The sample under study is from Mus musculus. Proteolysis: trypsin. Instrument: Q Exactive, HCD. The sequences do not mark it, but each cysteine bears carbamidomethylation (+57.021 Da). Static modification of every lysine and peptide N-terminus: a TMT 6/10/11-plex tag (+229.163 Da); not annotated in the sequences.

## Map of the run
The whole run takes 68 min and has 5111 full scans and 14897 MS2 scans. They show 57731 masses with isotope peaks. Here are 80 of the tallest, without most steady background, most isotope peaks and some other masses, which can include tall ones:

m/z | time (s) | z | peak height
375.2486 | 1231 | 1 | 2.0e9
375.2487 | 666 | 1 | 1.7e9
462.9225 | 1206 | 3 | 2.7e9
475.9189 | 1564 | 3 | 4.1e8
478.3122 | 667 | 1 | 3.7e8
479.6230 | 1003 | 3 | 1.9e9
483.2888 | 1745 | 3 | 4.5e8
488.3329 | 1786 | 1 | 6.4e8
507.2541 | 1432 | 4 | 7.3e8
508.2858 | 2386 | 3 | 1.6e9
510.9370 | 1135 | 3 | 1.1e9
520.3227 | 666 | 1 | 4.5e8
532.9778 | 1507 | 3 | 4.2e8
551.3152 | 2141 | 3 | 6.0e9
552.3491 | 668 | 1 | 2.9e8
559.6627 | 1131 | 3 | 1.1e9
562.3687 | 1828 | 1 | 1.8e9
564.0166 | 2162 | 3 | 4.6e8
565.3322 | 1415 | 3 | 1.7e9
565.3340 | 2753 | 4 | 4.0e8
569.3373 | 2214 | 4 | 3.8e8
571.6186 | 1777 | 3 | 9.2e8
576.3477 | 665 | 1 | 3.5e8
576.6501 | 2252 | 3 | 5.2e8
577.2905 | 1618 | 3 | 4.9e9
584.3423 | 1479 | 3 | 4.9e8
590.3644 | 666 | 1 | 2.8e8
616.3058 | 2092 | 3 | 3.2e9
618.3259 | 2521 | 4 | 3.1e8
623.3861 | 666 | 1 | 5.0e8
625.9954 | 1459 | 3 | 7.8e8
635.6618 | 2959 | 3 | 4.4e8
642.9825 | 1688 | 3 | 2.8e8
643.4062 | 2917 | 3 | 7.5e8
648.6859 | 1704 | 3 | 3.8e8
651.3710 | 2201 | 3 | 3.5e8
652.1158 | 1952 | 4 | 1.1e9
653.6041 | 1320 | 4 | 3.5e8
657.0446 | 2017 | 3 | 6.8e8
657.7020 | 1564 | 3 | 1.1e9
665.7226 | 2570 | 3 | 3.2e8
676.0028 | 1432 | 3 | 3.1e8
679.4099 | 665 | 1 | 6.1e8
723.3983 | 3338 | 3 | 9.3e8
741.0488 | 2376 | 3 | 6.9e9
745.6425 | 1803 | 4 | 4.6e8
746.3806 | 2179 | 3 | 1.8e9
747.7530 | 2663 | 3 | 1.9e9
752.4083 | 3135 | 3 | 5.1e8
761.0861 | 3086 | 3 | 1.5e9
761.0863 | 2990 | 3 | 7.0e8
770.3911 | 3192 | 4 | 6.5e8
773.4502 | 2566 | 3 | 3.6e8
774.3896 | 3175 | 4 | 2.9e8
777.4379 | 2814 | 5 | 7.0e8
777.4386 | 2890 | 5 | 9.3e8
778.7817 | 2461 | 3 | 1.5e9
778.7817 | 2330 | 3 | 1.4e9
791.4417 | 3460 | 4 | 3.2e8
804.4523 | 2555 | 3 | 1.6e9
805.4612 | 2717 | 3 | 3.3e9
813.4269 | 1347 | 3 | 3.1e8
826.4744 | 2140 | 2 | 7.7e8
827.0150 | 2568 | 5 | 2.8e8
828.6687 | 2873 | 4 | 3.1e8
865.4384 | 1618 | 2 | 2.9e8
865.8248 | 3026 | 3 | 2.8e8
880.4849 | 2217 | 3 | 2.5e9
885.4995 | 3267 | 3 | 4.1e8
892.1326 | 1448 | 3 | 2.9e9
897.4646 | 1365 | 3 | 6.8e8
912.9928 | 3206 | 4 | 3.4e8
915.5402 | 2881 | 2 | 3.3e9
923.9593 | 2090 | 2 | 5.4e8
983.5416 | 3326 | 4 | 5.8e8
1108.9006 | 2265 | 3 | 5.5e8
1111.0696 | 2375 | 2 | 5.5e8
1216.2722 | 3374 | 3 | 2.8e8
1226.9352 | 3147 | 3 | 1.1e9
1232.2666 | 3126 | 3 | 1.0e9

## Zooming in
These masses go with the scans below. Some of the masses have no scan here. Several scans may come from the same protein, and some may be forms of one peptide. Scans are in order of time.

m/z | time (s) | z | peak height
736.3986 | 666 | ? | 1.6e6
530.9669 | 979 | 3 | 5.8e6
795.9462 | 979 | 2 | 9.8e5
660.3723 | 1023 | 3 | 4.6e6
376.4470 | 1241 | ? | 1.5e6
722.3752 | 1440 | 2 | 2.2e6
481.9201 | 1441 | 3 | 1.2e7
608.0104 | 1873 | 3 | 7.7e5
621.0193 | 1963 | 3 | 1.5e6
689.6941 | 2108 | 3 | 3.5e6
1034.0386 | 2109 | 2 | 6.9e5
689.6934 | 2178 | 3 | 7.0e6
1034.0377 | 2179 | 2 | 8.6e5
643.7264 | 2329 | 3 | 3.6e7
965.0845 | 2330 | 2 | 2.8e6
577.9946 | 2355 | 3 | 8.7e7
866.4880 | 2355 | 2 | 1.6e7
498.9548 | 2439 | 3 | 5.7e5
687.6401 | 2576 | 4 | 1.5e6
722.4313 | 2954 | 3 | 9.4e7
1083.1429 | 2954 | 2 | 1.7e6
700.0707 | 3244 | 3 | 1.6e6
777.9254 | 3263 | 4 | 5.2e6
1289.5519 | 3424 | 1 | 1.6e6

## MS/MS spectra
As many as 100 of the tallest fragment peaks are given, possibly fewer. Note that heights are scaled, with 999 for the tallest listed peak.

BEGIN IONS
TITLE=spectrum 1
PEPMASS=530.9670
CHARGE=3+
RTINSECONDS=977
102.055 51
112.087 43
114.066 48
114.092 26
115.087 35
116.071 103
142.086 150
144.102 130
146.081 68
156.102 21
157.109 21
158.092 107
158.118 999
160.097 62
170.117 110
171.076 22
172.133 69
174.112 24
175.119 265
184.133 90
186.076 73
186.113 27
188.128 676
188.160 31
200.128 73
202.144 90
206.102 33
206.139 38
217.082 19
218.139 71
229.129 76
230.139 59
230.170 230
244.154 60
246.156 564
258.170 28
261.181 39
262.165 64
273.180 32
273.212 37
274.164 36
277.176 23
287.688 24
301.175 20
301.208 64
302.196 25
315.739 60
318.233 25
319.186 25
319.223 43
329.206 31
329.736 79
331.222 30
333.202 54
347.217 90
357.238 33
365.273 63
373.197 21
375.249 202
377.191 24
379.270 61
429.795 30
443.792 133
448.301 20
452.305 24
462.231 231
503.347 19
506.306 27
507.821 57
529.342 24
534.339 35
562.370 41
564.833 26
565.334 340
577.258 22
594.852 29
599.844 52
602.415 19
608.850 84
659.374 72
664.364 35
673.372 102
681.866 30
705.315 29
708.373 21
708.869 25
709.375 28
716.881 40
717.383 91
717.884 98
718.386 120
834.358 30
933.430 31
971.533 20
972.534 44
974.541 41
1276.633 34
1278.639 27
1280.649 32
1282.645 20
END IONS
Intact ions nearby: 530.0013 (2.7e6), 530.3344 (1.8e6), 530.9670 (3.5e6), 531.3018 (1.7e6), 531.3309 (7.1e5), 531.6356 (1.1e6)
Leading candidate: AKVEQDSEAR
ID confidence: 99%
Other contenders: none close
From: Serine beta-lactamase-like protein LACTB, mitochondrial (Lactb, Q9EP89)
Peak assignments:
246.156: y2
565.334: b6(2+)
175.119: y1
462.231: y4
230.170: cleaved tag
443.792: b4(2+)
158.092: y1-NH3
673.372: b8(2+)
608.850: b7(2+)
329.736: b2(2+)
229.129: y2-NH3
301.208: b1
379.270: b3(2+)
507.821: b5(2+)
599.844: b7-H2O(2+)
102.055: immonium E
112.087: immonium R-NH3
273.212: a1
664.364: b8-H2O(2+)
933.430: y8
834.358: y7
705.315: y6
577.258: y5
157.109: y1-H2O

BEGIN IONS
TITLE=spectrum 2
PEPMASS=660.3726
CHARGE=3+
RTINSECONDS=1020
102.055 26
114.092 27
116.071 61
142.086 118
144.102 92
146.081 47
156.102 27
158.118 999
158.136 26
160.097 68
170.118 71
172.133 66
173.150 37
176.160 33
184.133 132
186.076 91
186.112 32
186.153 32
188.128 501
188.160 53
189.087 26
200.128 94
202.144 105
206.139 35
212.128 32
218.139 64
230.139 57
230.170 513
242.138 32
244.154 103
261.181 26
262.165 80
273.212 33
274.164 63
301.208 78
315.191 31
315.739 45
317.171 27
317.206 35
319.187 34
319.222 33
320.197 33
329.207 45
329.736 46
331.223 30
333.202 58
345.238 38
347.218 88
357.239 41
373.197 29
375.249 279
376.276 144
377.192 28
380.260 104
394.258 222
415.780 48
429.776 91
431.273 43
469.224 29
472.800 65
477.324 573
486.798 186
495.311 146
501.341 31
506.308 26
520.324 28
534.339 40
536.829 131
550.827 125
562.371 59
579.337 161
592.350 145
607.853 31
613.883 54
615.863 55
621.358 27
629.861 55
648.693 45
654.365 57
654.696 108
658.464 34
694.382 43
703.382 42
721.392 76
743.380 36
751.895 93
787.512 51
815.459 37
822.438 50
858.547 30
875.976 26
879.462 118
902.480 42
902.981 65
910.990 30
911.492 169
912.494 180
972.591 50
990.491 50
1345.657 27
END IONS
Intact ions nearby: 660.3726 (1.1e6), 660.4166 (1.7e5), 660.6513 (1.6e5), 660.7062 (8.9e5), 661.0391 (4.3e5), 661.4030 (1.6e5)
Leading candidate: AKEANQGTEDTK
ID confidence: 99%
Other contenders: none close
From: Kelch-like protein 40 (Klhl40, Q9D783)
Peak assignments:
477.324: y2
230.170: cleaved tag
394.258: b3(2+)
486.798: b5(2+)
579.337: b7(2+)
592.350: y3
376.276: y1
550.827: b6(2+)
879.462: y6
654.696: p-NH3(3+)
751.895: b10(2+)
429.776: b4(2+)
301.208: b1
721.392: y4
654.365: p-H2O(3+)
629.861: b8(2+)
787.512: b3
972.591: b5
822.438: y5
990.491: y7-NH3
329.736: b2(2+)
694.382: b9(2+)
703.382: y4-H2O
743.380: b10-NH3(2+)
658.464: b2
273.212: a1
858.547: b4
102.055: immonium E

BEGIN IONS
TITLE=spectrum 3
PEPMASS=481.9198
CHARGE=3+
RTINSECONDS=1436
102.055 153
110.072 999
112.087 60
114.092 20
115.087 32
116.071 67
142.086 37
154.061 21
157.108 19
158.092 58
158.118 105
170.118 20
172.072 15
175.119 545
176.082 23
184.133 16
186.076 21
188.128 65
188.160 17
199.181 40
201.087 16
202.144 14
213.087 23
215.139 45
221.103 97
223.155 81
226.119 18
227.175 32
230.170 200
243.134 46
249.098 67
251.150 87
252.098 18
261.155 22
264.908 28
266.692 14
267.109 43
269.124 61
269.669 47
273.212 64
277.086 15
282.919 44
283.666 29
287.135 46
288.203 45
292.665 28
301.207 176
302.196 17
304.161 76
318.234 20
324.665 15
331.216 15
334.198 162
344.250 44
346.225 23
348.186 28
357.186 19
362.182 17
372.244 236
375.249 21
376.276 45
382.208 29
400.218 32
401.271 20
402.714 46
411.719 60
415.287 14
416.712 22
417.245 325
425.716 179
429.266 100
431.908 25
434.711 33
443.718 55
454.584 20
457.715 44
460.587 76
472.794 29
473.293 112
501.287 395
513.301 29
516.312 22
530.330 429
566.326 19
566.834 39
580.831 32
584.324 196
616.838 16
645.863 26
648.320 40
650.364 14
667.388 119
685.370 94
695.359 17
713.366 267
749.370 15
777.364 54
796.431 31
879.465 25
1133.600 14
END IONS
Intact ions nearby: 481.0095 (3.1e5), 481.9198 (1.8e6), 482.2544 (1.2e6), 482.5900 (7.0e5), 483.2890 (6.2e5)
Leading candidate: AAEM[Oxidation]EHLLER
ID confidence: 99%
Other contenders: none close
From: E3 ubiquitin-protein ligase synoviolin (Syvn1, Q9DBY1)
Peak assignments:
110.072: immonium H
175.119: y1
530.330: y4
501.287: b3
417.245: y3
713.366: b5-CH4SO
372.244: b2
230.170: cleaved tag
584.324: b4-CH4SO
301.207: b1
334.198: y5(2+)
102.055: immonium E
667.388: y5
473.293: a3
251.150: HL internal
223.155: HL-CO internal
460.587: p-CH4SO(3+)
304.161: y2
249.098: EH-H2O internal
273.212: a1
112.087: immonium R-NH3
158.092: y1-NH3
777.364: b5
287.135: y2-NH3
243.134: LE internal
215.139: LE-CO internal
344.250: a2
457.715: b6(2+)
267.109: EH internal
648.320: b4
199.181: LL-CO internal
400.218: y3-NH3
227.175: LL internal
796.431: y6
513.301: y4-NH3
879.465: y7-CH4SO
157.108: y1-H2O
201.087: AE internal
749.370: a5
277.086: EM[Oxidation] internal
650.364: y5-NH3

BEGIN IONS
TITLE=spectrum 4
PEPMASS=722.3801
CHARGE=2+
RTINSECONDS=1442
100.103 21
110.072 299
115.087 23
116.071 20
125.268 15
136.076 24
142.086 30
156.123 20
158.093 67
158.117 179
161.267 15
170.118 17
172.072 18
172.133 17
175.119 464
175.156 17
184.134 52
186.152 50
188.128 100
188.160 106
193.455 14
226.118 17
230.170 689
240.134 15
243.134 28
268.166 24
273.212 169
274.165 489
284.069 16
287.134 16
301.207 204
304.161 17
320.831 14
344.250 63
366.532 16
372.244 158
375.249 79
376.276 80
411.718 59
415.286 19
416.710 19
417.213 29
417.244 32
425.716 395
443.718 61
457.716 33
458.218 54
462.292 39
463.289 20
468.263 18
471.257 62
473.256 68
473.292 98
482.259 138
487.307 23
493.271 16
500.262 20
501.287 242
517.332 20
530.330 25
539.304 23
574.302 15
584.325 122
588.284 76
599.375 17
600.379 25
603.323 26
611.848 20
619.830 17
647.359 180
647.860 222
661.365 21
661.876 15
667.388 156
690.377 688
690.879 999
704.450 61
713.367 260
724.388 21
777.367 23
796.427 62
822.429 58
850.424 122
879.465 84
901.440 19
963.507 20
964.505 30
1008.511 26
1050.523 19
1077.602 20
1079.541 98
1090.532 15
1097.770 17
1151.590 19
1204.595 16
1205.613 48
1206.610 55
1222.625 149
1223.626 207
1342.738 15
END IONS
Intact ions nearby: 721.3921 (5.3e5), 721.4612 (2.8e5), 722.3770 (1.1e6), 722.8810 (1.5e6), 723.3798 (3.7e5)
The same neutral mass as scan 3, in a different charge state and at about the same time. Recurring here: scan 3's b5, b6(2+), y1, y2, y3, y4, y5 and y6.
Leading candidate: AAEM[Oxidation]EHLLER
ID confidence: 99%
Other contenders: none close
From: E3 ubiquitin-protein ligase synoviolin (Syvn1, Q9DBY1)
Peak assignments:
690.879: p-CH4SO(2+) 13C
230.170: cleaved tag
690.377: p-CH4SO(2+)
175.119: y1
110.072: immonium H
713.367: p-H2O(2+)
501.287: b3
301.207: b1
273.212: a1
372.244: b2
667.388: y5
850.424: b6-CH4SO
584.325: b4-CH4SO
1079.541: y9-CH4SO
473.292: a3
879.465: y7-CH4SO
158.093: y1-NH3
344.250: a2
796.427: y6
457.716: b6(2+)
417.244: y3
1008.511: y8-CH4SO
530.330: y4
777.367: b5
963.507: b7-CH4SO
304.161: y2
287.134: y2-NH3

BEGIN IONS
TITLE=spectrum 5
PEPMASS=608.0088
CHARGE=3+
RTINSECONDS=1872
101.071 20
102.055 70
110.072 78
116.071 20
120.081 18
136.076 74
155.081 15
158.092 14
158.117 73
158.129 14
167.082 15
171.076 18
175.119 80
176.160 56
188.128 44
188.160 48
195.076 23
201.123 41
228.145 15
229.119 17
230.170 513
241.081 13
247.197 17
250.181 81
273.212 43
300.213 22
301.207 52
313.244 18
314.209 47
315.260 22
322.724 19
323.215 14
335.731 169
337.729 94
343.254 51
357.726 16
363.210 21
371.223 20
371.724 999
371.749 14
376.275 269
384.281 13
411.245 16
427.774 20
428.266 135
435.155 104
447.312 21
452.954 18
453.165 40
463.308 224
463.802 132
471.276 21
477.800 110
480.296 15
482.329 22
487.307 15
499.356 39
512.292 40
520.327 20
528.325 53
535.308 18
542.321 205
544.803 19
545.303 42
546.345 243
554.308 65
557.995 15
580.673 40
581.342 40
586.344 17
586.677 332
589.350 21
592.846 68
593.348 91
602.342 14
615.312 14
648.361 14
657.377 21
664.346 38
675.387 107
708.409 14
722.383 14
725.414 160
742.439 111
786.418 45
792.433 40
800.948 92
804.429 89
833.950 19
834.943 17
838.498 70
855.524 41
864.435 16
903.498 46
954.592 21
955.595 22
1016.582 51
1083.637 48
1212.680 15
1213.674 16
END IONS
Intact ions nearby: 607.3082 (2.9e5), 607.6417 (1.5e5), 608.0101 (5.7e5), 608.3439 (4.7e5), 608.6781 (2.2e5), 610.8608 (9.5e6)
Leading candidate: IRQDIVEEM[Oxidation]SK
ID confidence: 99%
Other contenders: none close
From: Terminal uridylyltransferase 4 (Tut4, B2RX14)
Peak assignments:
371.724: b4(2+)
230.170: cleaved tag
586.677: p-CH4SO(3+)
376.275: y1
546.345: y3-CH4SO
463.308: y2
542.321: b7(2+)
725.414: b4-NH3
428.266: b5(2+)
742.439: b4
477.800: b6(2+)
675.387: y4-CH4SO
804.429: y5-CH4SO
250.181: b2(2+)
102.055: immonium E
838.498: b5-NH3
343.254: b1
1016.582: y7-CH4SO
1083.637: b7
314.209: b3(2+)
903.498: y6-CH4SO
201.123: DI-CO internal
855.524: b5
499.356: b2
955.595: b6 13C
482.329: b2-NH3
315.260: a1
954.592: b6
363.210: b4-NH3(2+)
101.071: immonium Q
229.119: DI internal
1213.674: b8 13C
1212.680: b8

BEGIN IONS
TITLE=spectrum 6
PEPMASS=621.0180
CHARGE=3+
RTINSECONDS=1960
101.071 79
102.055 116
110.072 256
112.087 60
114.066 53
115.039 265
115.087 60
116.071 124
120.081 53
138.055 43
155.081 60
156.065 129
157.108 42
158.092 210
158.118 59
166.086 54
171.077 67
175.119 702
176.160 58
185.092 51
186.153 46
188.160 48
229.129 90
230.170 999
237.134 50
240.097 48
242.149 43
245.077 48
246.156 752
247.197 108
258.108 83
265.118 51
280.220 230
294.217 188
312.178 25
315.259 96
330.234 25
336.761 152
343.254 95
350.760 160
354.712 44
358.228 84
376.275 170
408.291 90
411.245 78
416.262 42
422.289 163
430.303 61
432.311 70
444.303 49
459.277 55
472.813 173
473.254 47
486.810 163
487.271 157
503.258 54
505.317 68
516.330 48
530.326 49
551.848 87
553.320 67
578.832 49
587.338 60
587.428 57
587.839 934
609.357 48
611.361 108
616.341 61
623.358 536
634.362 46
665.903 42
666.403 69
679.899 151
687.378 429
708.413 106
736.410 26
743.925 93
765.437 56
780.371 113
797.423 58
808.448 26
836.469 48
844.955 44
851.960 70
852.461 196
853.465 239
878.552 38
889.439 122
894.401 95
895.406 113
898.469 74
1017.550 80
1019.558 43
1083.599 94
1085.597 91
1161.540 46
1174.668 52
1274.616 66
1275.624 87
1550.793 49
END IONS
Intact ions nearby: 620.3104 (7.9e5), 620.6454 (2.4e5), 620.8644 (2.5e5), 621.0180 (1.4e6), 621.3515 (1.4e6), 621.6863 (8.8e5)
Leading candidate: KLE[Methyl]ESDALQEAR
ID confidence: 85%
Other contenders: none close
From: Mitochondrial import inner membrane translocase subunit TIM44 (Timm44, O35857)
Peak assignments:
230.170: cleaved tag
587.839: b6(2+)
246.156: y2
175.119: y1
623.358: b7(2+)
687.378: y6
158.092: y1-NH3
294.217: b1(2+)
422.289: b3(2+)
486.810: b4(2+)
350.760: b2(2+)
679.899: b8(2+)
889.439: y8
102.055: immonium E
743.925: b9(2+)
229.129: y2-NH3
1275.624: y11 13C
258.108: QE internal
101.071: immonium Q
1274.616: y11
616.341: y5
112.087: immonium R-NH3
587.428: b1
503.258: y4
1174.668: b6
530.326: b5(2+)
578.832: b6-H2O(2+)
240.097: QE-H2O internal
1161.540: y10
242.149: LQ internal
157.108: y1-H2O
808.448: b10(2+)

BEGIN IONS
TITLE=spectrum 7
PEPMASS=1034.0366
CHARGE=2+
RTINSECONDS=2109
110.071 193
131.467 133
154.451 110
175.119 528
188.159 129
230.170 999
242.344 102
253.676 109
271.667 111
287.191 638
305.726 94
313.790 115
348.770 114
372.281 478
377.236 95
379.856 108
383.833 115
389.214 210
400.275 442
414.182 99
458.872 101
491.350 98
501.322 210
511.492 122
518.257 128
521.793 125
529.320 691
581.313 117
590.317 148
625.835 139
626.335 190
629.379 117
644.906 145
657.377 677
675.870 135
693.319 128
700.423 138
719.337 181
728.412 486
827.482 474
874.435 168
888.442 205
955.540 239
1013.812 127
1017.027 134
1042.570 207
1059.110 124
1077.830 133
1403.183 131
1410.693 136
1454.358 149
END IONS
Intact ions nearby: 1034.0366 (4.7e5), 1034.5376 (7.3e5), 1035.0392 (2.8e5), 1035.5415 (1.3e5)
Leading candidate: GIEQAVQSHAVAEEE[Methyl]AR
ID confidence: 85%
Other contenders: none close
From: MICOS complex subunit Mic60 (Immt, Q8CAQ8)
Peak assignments:
230.170: cleaved tag
529.320: b3
657.377: b4
287.191: b1
175.119: y1
728.412: b5
372.281: a2
827.482: b6
400.275: b2
955.540: b7
389.214: y3
501.322: a3
1042.570: b8
888.442: y8
110.071: immonium H
626.335: b10(2+) 13C
590.317: b9(2+)
625.835: b10(2+)
700.423: a5
1410.693: y13
518.257: y4
629.379: a4
581.313: b9-H2O(2+)

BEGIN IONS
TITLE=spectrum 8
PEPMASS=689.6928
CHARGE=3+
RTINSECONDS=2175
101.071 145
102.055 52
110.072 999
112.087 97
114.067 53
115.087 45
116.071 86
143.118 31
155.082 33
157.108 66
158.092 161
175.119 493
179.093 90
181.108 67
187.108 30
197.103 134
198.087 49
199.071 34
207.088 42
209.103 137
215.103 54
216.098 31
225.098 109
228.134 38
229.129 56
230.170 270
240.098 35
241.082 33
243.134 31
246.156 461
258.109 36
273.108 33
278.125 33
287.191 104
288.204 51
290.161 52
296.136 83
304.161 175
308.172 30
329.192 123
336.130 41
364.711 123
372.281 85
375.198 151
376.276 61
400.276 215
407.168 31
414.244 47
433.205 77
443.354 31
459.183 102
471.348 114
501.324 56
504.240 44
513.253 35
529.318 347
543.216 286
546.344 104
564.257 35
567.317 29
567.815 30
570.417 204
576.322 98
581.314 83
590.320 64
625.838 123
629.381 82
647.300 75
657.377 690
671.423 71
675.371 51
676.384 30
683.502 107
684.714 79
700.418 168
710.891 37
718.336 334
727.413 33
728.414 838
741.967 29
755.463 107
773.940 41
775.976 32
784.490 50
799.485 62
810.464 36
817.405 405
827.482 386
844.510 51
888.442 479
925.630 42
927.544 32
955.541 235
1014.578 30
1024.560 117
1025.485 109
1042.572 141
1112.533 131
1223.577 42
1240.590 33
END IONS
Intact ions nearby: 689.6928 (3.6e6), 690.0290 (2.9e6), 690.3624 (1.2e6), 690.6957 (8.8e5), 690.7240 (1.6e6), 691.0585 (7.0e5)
Same neutral mass as scan 7, in a different charge state. A modification may sit on another residue here, which would move the fragments between the two sites. Shared peaks include scan 7's b5, b6, b7, b8, b9(2+), b10(2+), y1 and y8.
Leading candidate: GIEQAVQSHAVAE[Methyl]EEAR
ID confidence: 85%
Other contenders: none close
From: MICOS complex subunit Mic60 (Immt, Q8CAQ8)
Peak assignments:
110.072: immonium H
728.414: b5
657.377: b4
175.119: y1
888.442: y8
246.156: y2
817.405: y7
827.482: b6
529.318: b3
718.336: y6
230.170: cleaved tag
955.541: b7
400.276: b2
700.418: a5
158.092: y1-NH3
375.198: y3
101.071: immonium Q
1042.572: b8
209.103: HA internal
197.103: SH-CO internal
1112.533: y10
625.838: b10(2+)
1024.560: b8-H2O
225.098: SH internal
287.191: b1
112.087: immonium R-NH3
372.281: a2
296.136: SHA internal
581.314: b9-H2O(2+)
629.381: a4
647.300: y5
181.108: HA-CO internal
157.108: y1-H2O
590.320: b9(2+)
799.485: a6
501.324: a3
229.129: y2-NH3
215.103: AE[Methyl] internal
102.055: immonium E
675.371: b11(2+)
198.087: QS-H2O internal
504.240: y4
207.088: SH-H2O internal
228.134: VQ internal
710.891: b12(2+)
258.109: EQ internal
513.253: y9(2+)
240.098: EQ-H2O internal
273.108: E[Methyl]E internal
278.125: SHA-H2O internal
1240.590: y11
927.544: a7
216.098: QS internal
243.134: IE internal
1014.578: a8
308.172: HAV internal
187.108: AE[Methyl]-CO internal

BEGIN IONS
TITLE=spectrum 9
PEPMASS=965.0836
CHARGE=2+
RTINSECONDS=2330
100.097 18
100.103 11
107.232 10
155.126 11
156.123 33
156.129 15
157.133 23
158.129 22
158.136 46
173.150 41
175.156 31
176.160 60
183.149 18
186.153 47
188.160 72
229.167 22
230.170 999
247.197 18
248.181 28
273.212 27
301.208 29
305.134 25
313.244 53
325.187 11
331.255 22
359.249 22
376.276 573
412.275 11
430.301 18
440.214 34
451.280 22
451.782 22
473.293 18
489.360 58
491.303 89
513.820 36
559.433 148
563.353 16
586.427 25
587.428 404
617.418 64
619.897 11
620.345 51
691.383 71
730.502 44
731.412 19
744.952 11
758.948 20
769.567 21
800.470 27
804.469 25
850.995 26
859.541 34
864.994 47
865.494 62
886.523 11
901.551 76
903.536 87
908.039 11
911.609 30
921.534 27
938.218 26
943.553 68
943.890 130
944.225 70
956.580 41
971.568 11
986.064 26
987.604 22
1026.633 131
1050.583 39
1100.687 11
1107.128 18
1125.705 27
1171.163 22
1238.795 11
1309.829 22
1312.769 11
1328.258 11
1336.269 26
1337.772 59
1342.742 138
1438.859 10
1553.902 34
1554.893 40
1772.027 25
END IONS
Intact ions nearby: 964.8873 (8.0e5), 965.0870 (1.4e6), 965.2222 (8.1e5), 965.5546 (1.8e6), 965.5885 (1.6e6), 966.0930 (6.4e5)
Leading candidate: KPINDVLAEDK
ID confidence: 99%
Other contenders: none close
From: Small ribosomal subunit protein mS22 (Mrps22, Q9CXW2)
Peak assignments:
230.170: cleaved tag
376.276: y1
587.428: b1
559.433: a1
1342.742: y10
1026.633: b5
491.303: y2
903.536: y6
691.383: y4
620.345: y3
956.580: p-NH3(2+)
1554.893: b10 13C
513.820: b5(2+)
1553.902: b10
440.214: PIND internal
911.609: b4
1125.705: b6
804.469: y5
359.249: y1-NH3
1309.829: b8
769.567: a3
473.293: y2-H2O
563.353: b6(2+)
619.897: b7(2+)
1238.795: b7
325.187: PIN internal
1438.859: b9

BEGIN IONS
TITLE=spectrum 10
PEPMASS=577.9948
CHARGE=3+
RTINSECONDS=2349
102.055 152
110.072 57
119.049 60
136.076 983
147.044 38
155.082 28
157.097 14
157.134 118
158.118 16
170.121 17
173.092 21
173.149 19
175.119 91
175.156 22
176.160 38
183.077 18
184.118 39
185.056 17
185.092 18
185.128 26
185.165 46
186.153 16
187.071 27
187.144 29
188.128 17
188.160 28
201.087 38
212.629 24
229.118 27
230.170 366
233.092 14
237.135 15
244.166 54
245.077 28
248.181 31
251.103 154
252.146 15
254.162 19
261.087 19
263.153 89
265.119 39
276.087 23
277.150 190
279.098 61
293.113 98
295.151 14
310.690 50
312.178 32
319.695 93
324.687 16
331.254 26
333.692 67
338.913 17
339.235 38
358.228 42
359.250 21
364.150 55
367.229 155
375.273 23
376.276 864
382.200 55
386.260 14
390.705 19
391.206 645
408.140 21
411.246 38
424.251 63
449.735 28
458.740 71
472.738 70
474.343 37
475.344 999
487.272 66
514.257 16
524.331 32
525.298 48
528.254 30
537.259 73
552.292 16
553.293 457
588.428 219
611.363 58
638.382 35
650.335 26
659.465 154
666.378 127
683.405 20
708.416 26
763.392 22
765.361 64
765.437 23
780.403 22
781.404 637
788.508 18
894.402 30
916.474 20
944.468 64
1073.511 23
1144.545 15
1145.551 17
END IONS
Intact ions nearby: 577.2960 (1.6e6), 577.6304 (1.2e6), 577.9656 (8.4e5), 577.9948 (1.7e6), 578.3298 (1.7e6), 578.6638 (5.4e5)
Leading candidate: HGEIDYEAIVK
ID confidence: 99%
Other contenders: none close
From: 26S proteasome regulatory subunit 10B (Psmc6, P62334)
Peak assignments:
475.344: y2
136.076: immonium Y
376.276: y1
391.206: b5(2+)
781.404: b5
553.293: b3
230.170: cleaved tag
588.428: y3
277.150: b3(2+)
367.229: b1
659.465: y4
251.103: DY-CO internal
102.055: immonium E
666.378: b4
157.134: AI-CO internal
293.113: YE internal
537.259: b7(2+)
472.738: b6(2+)
333.692: b4(2+)
944.468: b6
424.251: b2
279.098: DY internal
110.072: immonium H
382.200: b5-H2O(2+)
364.150: YEA internal
525.298: a3
184.118: b1(2+)
265.119: YE-CO internal
339.235: a1
201.087: EA internal
638.382: a4
528.254: b7-H2O(2+)
187.071: GE internal
229.118: ID internal
185.128: AI internal
212.629: b2(2+)
1073.511: b7
763.392: b5-H2O
359.250: y1-NH3
173.092: EA-CO internal
408.140: DYE internal
916.474: a6
183.077: EA-H2O internal
788.508: y5
1145.551: b8 13C
324.687: b4-H2O(2+)
1144.545: b8
Another precursor seems to contribute: QEYDEAGPSIVHR [z=3] - y1 175.119, y2 312.178, y3 411.246, b2 487.272, y4 524.331, y5 611.363, b3 650.335, y6 708.416, b4 765.361, y7 765.437, b5 894.402

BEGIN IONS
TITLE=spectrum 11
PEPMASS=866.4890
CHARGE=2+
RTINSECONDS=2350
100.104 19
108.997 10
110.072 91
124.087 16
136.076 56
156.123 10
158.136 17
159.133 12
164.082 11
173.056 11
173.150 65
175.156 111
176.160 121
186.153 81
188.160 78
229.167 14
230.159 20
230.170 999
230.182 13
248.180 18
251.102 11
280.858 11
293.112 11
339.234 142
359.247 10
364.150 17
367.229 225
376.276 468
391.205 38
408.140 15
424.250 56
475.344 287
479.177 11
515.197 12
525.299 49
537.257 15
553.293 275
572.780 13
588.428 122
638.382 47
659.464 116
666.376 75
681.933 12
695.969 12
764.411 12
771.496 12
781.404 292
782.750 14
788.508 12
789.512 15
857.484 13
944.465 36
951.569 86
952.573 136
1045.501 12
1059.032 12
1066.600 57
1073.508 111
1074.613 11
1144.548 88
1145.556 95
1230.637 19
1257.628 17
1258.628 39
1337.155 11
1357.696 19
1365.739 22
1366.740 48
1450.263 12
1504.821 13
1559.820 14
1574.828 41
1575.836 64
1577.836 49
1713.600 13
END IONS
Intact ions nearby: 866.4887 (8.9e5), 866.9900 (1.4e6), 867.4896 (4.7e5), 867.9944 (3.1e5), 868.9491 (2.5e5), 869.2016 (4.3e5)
Same neutral mass as scan 10, at another charge and at about the same time. Shared peaks include that scan's b7, b7(2+), b8, y1, y2, y3, y4 and y5.
Leading candidate: HGEIDYEAIVK
ID confidence: 99%
Other contenders: none close
From: 26S proteasome regulatory subunit 10B (Psmc6, P62334)
Peak assignments:
230.170: cleaved tag
376.276: y1
781.404: b5
475.344: y2
553.293: b3
367.229: b1
339.234: a1
588.428: y3
659.464: y4
1073.508: b7
1145.556: b8 13C
110.072: immonium H
1144.548: b8
951.569: y6
666.376: b4
1066.600: y7
424.250: b2
136.076: immonium Y
525.299: a3
638.382: a4
391.205: b5(2+)
944.465: b6
1365.739: y10
1257.628: b9
364.150: YEA internal
408.140: DYE internal
537.257: b7(2+)
572.780: b8(2+)
857.484: p-H2O(2+)
788.508: y5
293.112: YE internal
479.177: DYEA internal
359.247: y1-NH3

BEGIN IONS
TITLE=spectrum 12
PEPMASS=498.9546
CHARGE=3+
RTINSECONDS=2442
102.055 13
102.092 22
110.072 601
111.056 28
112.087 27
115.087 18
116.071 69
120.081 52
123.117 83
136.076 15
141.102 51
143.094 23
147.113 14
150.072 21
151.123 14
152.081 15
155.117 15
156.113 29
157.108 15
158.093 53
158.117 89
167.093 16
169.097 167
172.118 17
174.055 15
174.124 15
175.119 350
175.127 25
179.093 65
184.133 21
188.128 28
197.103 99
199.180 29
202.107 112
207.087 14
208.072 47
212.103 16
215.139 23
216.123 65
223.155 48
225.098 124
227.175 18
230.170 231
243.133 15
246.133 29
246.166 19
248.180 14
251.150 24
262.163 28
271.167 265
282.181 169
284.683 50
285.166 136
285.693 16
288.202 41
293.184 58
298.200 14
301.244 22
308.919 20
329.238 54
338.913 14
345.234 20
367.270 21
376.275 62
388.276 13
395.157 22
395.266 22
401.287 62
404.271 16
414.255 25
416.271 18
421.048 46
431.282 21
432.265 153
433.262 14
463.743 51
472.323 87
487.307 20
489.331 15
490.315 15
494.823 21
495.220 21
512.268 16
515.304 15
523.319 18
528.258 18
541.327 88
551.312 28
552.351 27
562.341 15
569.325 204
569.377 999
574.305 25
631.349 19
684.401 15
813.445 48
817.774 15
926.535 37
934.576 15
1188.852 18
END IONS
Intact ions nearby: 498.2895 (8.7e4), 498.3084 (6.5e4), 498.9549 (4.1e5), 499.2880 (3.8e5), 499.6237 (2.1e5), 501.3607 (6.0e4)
Leading candidate: VSH[Oxidation]IEDPALIR
ID confidence: 35%
Other contenders: none close
From: NADH dehydrogenase [ubiquinone] 1 beta subcomplex subunit 4 (Ndufb4, Q9CQC7), if the peptide is right
Peak assignments:
569.377: y5
110.072: immonium H
175.119: y1
230.170: cleaved tag
569.325: b3
282.181: PAL internal
169.097: PA internal
285.166: b3(2+)
541.327: a3
472.323: y4
401.287: y3
329.238: b1
158.093: y1-NH3
463.743: b6(2+)
141.102: PA-CO internal
813.445: y7
288.202: y2
926.535: y8
199.180: LI-CO internal
551.312: b3-H2O
552.351: y5-NH3
112.087: immonium R-NH3
215.139: IE-CO internal
395.266: PALI internal
301.244: a1
416.271: b2
227.175: LI internal
512.268: b7(2+)
243.133: IE internal
157.108: y1-H2O
684.401: y6
102.055: immonium E
388.276: a2

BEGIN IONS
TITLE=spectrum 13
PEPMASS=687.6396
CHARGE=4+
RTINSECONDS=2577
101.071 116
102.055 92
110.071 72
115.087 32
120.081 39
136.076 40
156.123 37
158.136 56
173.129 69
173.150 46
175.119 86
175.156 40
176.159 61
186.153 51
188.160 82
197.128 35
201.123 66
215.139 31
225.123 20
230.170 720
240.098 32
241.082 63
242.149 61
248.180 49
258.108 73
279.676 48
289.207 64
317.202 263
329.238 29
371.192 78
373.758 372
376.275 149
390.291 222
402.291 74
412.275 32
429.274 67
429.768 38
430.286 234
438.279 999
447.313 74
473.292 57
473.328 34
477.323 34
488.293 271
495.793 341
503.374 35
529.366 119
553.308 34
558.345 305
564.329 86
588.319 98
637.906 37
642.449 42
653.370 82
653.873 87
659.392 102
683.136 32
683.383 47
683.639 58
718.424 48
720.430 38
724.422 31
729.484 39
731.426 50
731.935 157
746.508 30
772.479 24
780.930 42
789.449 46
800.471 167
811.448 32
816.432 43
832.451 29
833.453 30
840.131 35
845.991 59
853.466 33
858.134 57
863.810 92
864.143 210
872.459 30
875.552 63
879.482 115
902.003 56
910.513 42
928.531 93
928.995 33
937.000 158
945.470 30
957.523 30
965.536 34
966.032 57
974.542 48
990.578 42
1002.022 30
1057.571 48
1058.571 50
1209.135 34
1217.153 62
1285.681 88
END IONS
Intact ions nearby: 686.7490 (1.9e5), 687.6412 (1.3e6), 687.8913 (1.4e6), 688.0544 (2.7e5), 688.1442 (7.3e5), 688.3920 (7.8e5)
Leading candidate: SIQEIQELDKDDESLR[Methyl]K
ID confidence: 90%
Other contenders: none close
From: Rho GDP-dissociation inhibitor 1 (Arhgdia, Q99PT1)
Peak assignments:
438.279: y5(2+)
230.170: cleaved tag
373.758: y4(2+)
495.793: y6(2+)
558.345: b3
488.293: y8(3+)
317.202: b1
430.286: b2
800.471: b5
937.000: b12(2+)
731.935: y8(2+)
376.275: y1
529.366: y2-NH3
101.071: immonium Q
879.482: b11(2+)
588.319: DKD internal
928.531: b6
102.055: immonium E
1285.681: b9
564.329: y10(3+)
371.192: IQE internal
402.291: a2
258.108: QE internal
173.129: SL-CO internal
429.274: y5-H2O(2+)
201.123: SL internal
289.207: a1
875.552: y5
242.149: IQ internal
845.991: y10(2+)
683.639: p-NH3(4+) 13C
473.292: DK internal
966.032: y12-NH3(2+)
902.003: y11-NH3(2+)
1058.571: b7 13C
1057.571: b7
974.542: y12(2+)
683.383: p-NH3(4+)
789.449: y9(2+)
780.930: y9-NH3(2+)
642.449: y3-NH3
910.513: y11(2+)
990.578: y6
729.484: y4-NH3
429.768: y5-NH3(2+)
965.536: y12-H2O(2+)
553.308: y7(2+)
240.098: QE-H2O internal
412.275: b2-H2O
683.136: p-H2O(4+)
746.508: y4
772.479: a5

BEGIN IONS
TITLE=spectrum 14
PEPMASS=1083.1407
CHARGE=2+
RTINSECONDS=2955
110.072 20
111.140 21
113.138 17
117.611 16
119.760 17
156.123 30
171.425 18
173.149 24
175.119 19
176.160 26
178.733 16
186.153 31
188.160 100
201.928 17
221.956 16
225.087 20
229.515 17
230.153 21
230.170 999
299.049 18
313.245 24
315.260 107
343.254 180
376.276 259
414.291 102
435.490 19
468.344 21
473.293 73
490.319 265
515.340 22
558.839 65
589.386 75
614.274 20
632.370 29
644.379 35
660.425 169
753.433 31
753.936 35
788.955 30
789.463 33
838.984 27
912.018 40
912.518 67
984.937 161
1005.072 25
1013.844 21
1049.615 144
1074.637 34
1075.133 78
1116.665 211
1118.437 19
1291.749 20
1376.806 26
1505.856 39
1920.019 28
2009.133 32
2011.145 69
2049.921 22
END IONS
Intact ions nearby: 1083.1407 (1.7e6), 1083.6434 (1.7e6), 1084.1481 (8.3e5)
Leading candidate: IATEKDFLEAVNK
ID confidence: 99%
Other contenders: none close
From: 26S proteasome regulatory subunit 7 (Psmc2, P46471)
Peak assignments:
230.170: cleaved tag
490.319: y2
376.276: y1
1116.665: b6
343.254: b1
660.425: y4
1049.615: y7
315.260: a1
414.291: b2
1075.133: p-NH3(2+) 13C
589.386: y3
473.293: y2-NH3
912.518: y12(2+) 13C
558.839: b6(2+)
912.018: y12(2+)
1505.856: b9
644.379: b4
753.936: b9(2+) 13C
1074.637: p-NH3(2+)
789.463: y5
753.433: b9(2+)
788.955: b10(2+)
632.370: b7(2+)
1376.806: b8
515.340: b3

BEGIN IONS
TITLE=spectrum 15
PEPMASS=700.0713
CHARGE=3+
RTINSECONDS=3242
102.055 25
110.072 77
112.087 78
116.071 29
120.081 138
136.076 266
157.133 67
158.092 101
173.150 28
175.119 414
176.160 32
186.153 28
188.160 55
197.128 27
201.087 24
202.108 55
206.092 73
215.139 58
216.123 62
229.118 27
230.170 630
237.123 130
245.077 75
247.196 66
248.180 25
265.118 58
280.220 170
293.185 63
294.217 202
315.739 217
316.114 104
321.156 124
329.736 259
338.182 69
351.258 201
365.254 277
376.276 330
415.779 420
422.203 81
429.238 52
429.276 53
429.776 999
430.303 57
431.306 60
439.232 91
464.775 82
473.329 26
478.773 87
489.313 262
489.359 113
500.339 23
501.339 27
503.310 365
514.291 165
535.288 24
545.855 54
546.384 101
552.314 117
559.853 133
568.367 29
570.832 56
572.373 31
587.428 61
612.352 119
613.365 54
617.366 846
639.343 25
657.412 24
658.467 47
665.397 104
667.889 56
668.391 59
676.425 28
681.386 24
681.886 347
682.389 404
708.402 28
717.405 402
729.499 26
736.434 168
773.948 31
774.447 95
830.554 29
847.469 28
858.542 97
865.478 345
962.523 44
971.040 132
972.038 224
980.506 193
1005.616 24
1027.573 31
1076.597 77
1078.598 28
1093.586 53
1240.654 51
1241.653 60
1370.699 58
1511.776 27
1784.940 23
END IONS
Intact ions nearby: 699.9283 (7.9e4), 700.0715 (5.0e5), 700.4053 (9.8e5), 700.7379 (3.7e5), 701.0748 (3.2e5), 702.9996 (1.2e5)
Leading candidate: KAAEFLDEALLTYR
ID confidence: 99%
Other contenders: none close
From: Serine/threonine/tyrosine-interacting-like protein 2 (Styxl2, Q148W8)
Peak assignments:
429.776: b4(2+)
617.366: b7(2+)
230.170: cleaved tag
175.119: y1
682.389: b8(2+) 13C
717.405: b9(2+)
503.310: b5(2+)
681.886: b8(2+)
865.478: y7
365.254: b3(2+)
136.076: immonium Y
329.736: b2(2+)
294.217: b1(2+)
980.506: y8
736.434: y6
120.081: immonium F
559.853: b6(2+)
237.123: TY-CO internal
321.156: y2-NH3
552.314: y4
665.397: y5
316.114: DEA internal
158.092: y1-NH3
858.542: b4
439.232: y3
422.203: y3-NH3
112.087: immonium R-NH3
245.077: DE internal
338.182: y2
587.428: b1
1241.653: y10 13C
215.139: LT internal
265.118: TY internal
1093.586: y9
1240.654: y10
658.467: b2
773.948: b10(2+)
830.554: a4
847.469: y7-H2O
708.402: b9-H2O(2+)
229.118: LD internal
197.128: LT-H2O internal
1511.776: y13
729.499: b3
102.055: immonium E
1005.616: b5
201.087: AE internal
535.288: y4-NH3

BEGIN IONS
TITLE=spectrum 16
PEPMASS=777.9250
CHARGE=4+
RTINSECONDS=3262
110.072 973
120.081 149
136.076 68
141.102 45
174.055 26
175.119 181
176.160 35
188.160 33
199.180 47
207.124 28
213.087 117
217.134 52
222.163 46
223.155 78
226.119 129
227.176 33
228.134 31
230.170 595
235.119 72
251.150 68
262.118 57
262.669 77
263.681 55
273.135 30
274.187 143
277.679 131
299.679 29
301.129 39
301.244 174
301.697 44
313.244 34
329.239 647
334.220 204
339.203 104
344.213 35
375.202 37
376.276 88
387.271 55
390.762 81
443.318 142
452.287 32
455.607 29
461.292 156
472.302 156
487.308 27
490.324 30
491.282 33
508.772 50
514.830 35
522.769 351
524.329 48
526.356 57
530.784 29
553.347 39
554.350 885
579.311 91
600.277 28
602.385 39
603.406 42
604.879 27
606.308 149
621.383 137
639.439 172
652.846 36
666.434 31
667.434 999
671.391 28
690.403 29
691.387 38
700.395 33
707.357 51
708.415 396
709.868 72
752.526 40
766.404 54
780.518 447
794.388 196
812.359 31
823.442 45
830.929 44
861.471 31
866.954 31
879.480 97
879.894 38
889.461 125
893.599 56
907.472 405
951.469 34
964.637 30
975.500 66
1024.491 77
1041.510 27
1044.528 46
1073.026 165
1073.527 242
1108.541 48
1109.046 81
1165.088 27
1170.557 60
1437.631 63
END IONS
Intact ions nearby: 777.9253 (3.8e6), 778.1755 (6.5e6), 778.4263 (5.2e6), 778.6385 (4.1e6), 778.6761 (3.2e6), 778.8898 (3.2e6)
Leading candidate: VPQLLIAPFKEEDEW[Dioxidation]DSPHIVR
ID confidence: 90%
Other contenders: none close
From: Prolyl 4-hydroxylase subunit alpha-2 (P4ha2, Q60716)
Peak assignments:
667.434: b4
110.072: immonium H
554.350: b3
329.239: b1
230.170: cleaved tag
780.518: b5
708.415: y6
1073.527: y15(2+) 13C
175.119: y1
301.244: a1
639.439: a4
1073.026: y15(2+)
120.081: immonium F
274.187: y2
621.383: y5
226.119: PQ internal
339.203: PQL internal
1109.046: y16(2+) 13C
223.155: HI-CO internal
1024.491: y14(2+)
262.669: y4(2+)
235.119: PH internal
251.150: HI internal
975.500: PFKEED internal
1170.557: y9
526.356: a3
893.599: b6
387.271: y3
524.329: y4
1108.541: y16(2+)
199.180: LL-CO internal
823.442: y7
752.526: a5
602.385: PFK internal
691.387: y6-NH3
227.176: LL internal
452.287: PQLL internal
964.637: b7
690.403: y6-H2O
207.124: PH-CO internal
1041.510: y8
1165.088: y17(2+)
487.308: KE internal

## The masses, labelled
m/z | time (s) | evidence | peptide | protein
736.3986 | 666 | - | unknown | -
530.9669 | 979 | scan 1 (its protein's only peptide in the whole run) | AKVEQDSEAR | Lactb (rests on one peptide)
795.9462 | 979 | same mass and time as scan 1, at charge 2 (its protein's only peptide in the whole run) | AKVEQDSEAR | Lactb (rests on one peptide)
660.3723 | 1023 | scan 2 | AKEANQGTEDTK | Klhl40
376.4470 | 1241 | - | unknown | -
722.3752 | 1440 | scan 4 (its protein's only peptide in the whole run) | AAEM[Oxidation]EHLLER | Syvn1 (rests on one peptide)
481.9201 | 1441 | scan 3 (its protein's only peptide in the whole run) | AAEM[Oxidation]EHLLER | Syvn1 (rests on one peptide)
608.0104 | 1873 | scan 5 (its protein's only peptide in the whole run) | IRQDIVEEM[Oxidation]SK | Tut4 (rests on one peptide)
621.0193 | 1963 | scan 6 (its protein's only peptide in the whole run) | KLE[Methyl]ESDALQEAR | Timm44 (rests on one peptide)
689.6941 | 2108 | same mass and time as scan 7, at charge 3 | GIEQAVQSHAVAEEE[Methyl]AR | Immt
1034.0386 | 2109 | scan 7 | GIEQAVQSHAVAEEE[Methyl]AR | Immt
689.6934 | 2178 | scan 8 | GIEQAVQSHAVAE[Methyl]EEAR | Immt
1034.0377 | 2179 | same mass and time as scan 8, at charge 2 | GIEQAVQSHAVAE[Methyl]EEAR | Immt
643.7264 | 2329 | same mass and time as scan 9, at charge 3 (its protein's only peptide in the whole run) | KPINDVLAEDK | Mrps22 (rests on one peptide)
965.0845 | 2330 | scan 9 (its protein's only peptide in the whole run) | KPINDVLAEDK | Mrps22 (rests on one peptide)
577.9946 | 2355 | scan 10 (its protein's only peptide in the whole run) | HGEIDYEAIVK | Psmc6 (rests on one peptide)
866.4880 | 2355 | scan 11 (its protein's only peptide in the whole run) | HGEIDYEAIVK | Psmc6 (rests on one peptide)
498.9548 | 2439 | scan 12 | VSH[Oxidation]IEDPALIR (only a guess) | Ndufb4, if the peptide is right
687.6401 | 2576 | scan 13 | SIQEIQELDKDDESLR[Methyl]K | Arhgdia
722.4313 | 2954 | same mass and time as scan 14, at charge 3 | IATEKDFLEAVNK | Psmc2
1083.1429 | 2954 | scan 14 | IATEKDFLEAVNK | Psmc2
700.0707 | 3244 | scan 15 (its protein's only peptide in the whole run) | KAAEFLDEALLTYR | Styxl2 (rests on one peptide)
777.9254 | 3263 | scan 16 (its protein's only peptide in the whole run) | VPQLLIAPFKEEDEW[Dioxidation]DSPHIVR | P4ha2 (rests on one peptide)
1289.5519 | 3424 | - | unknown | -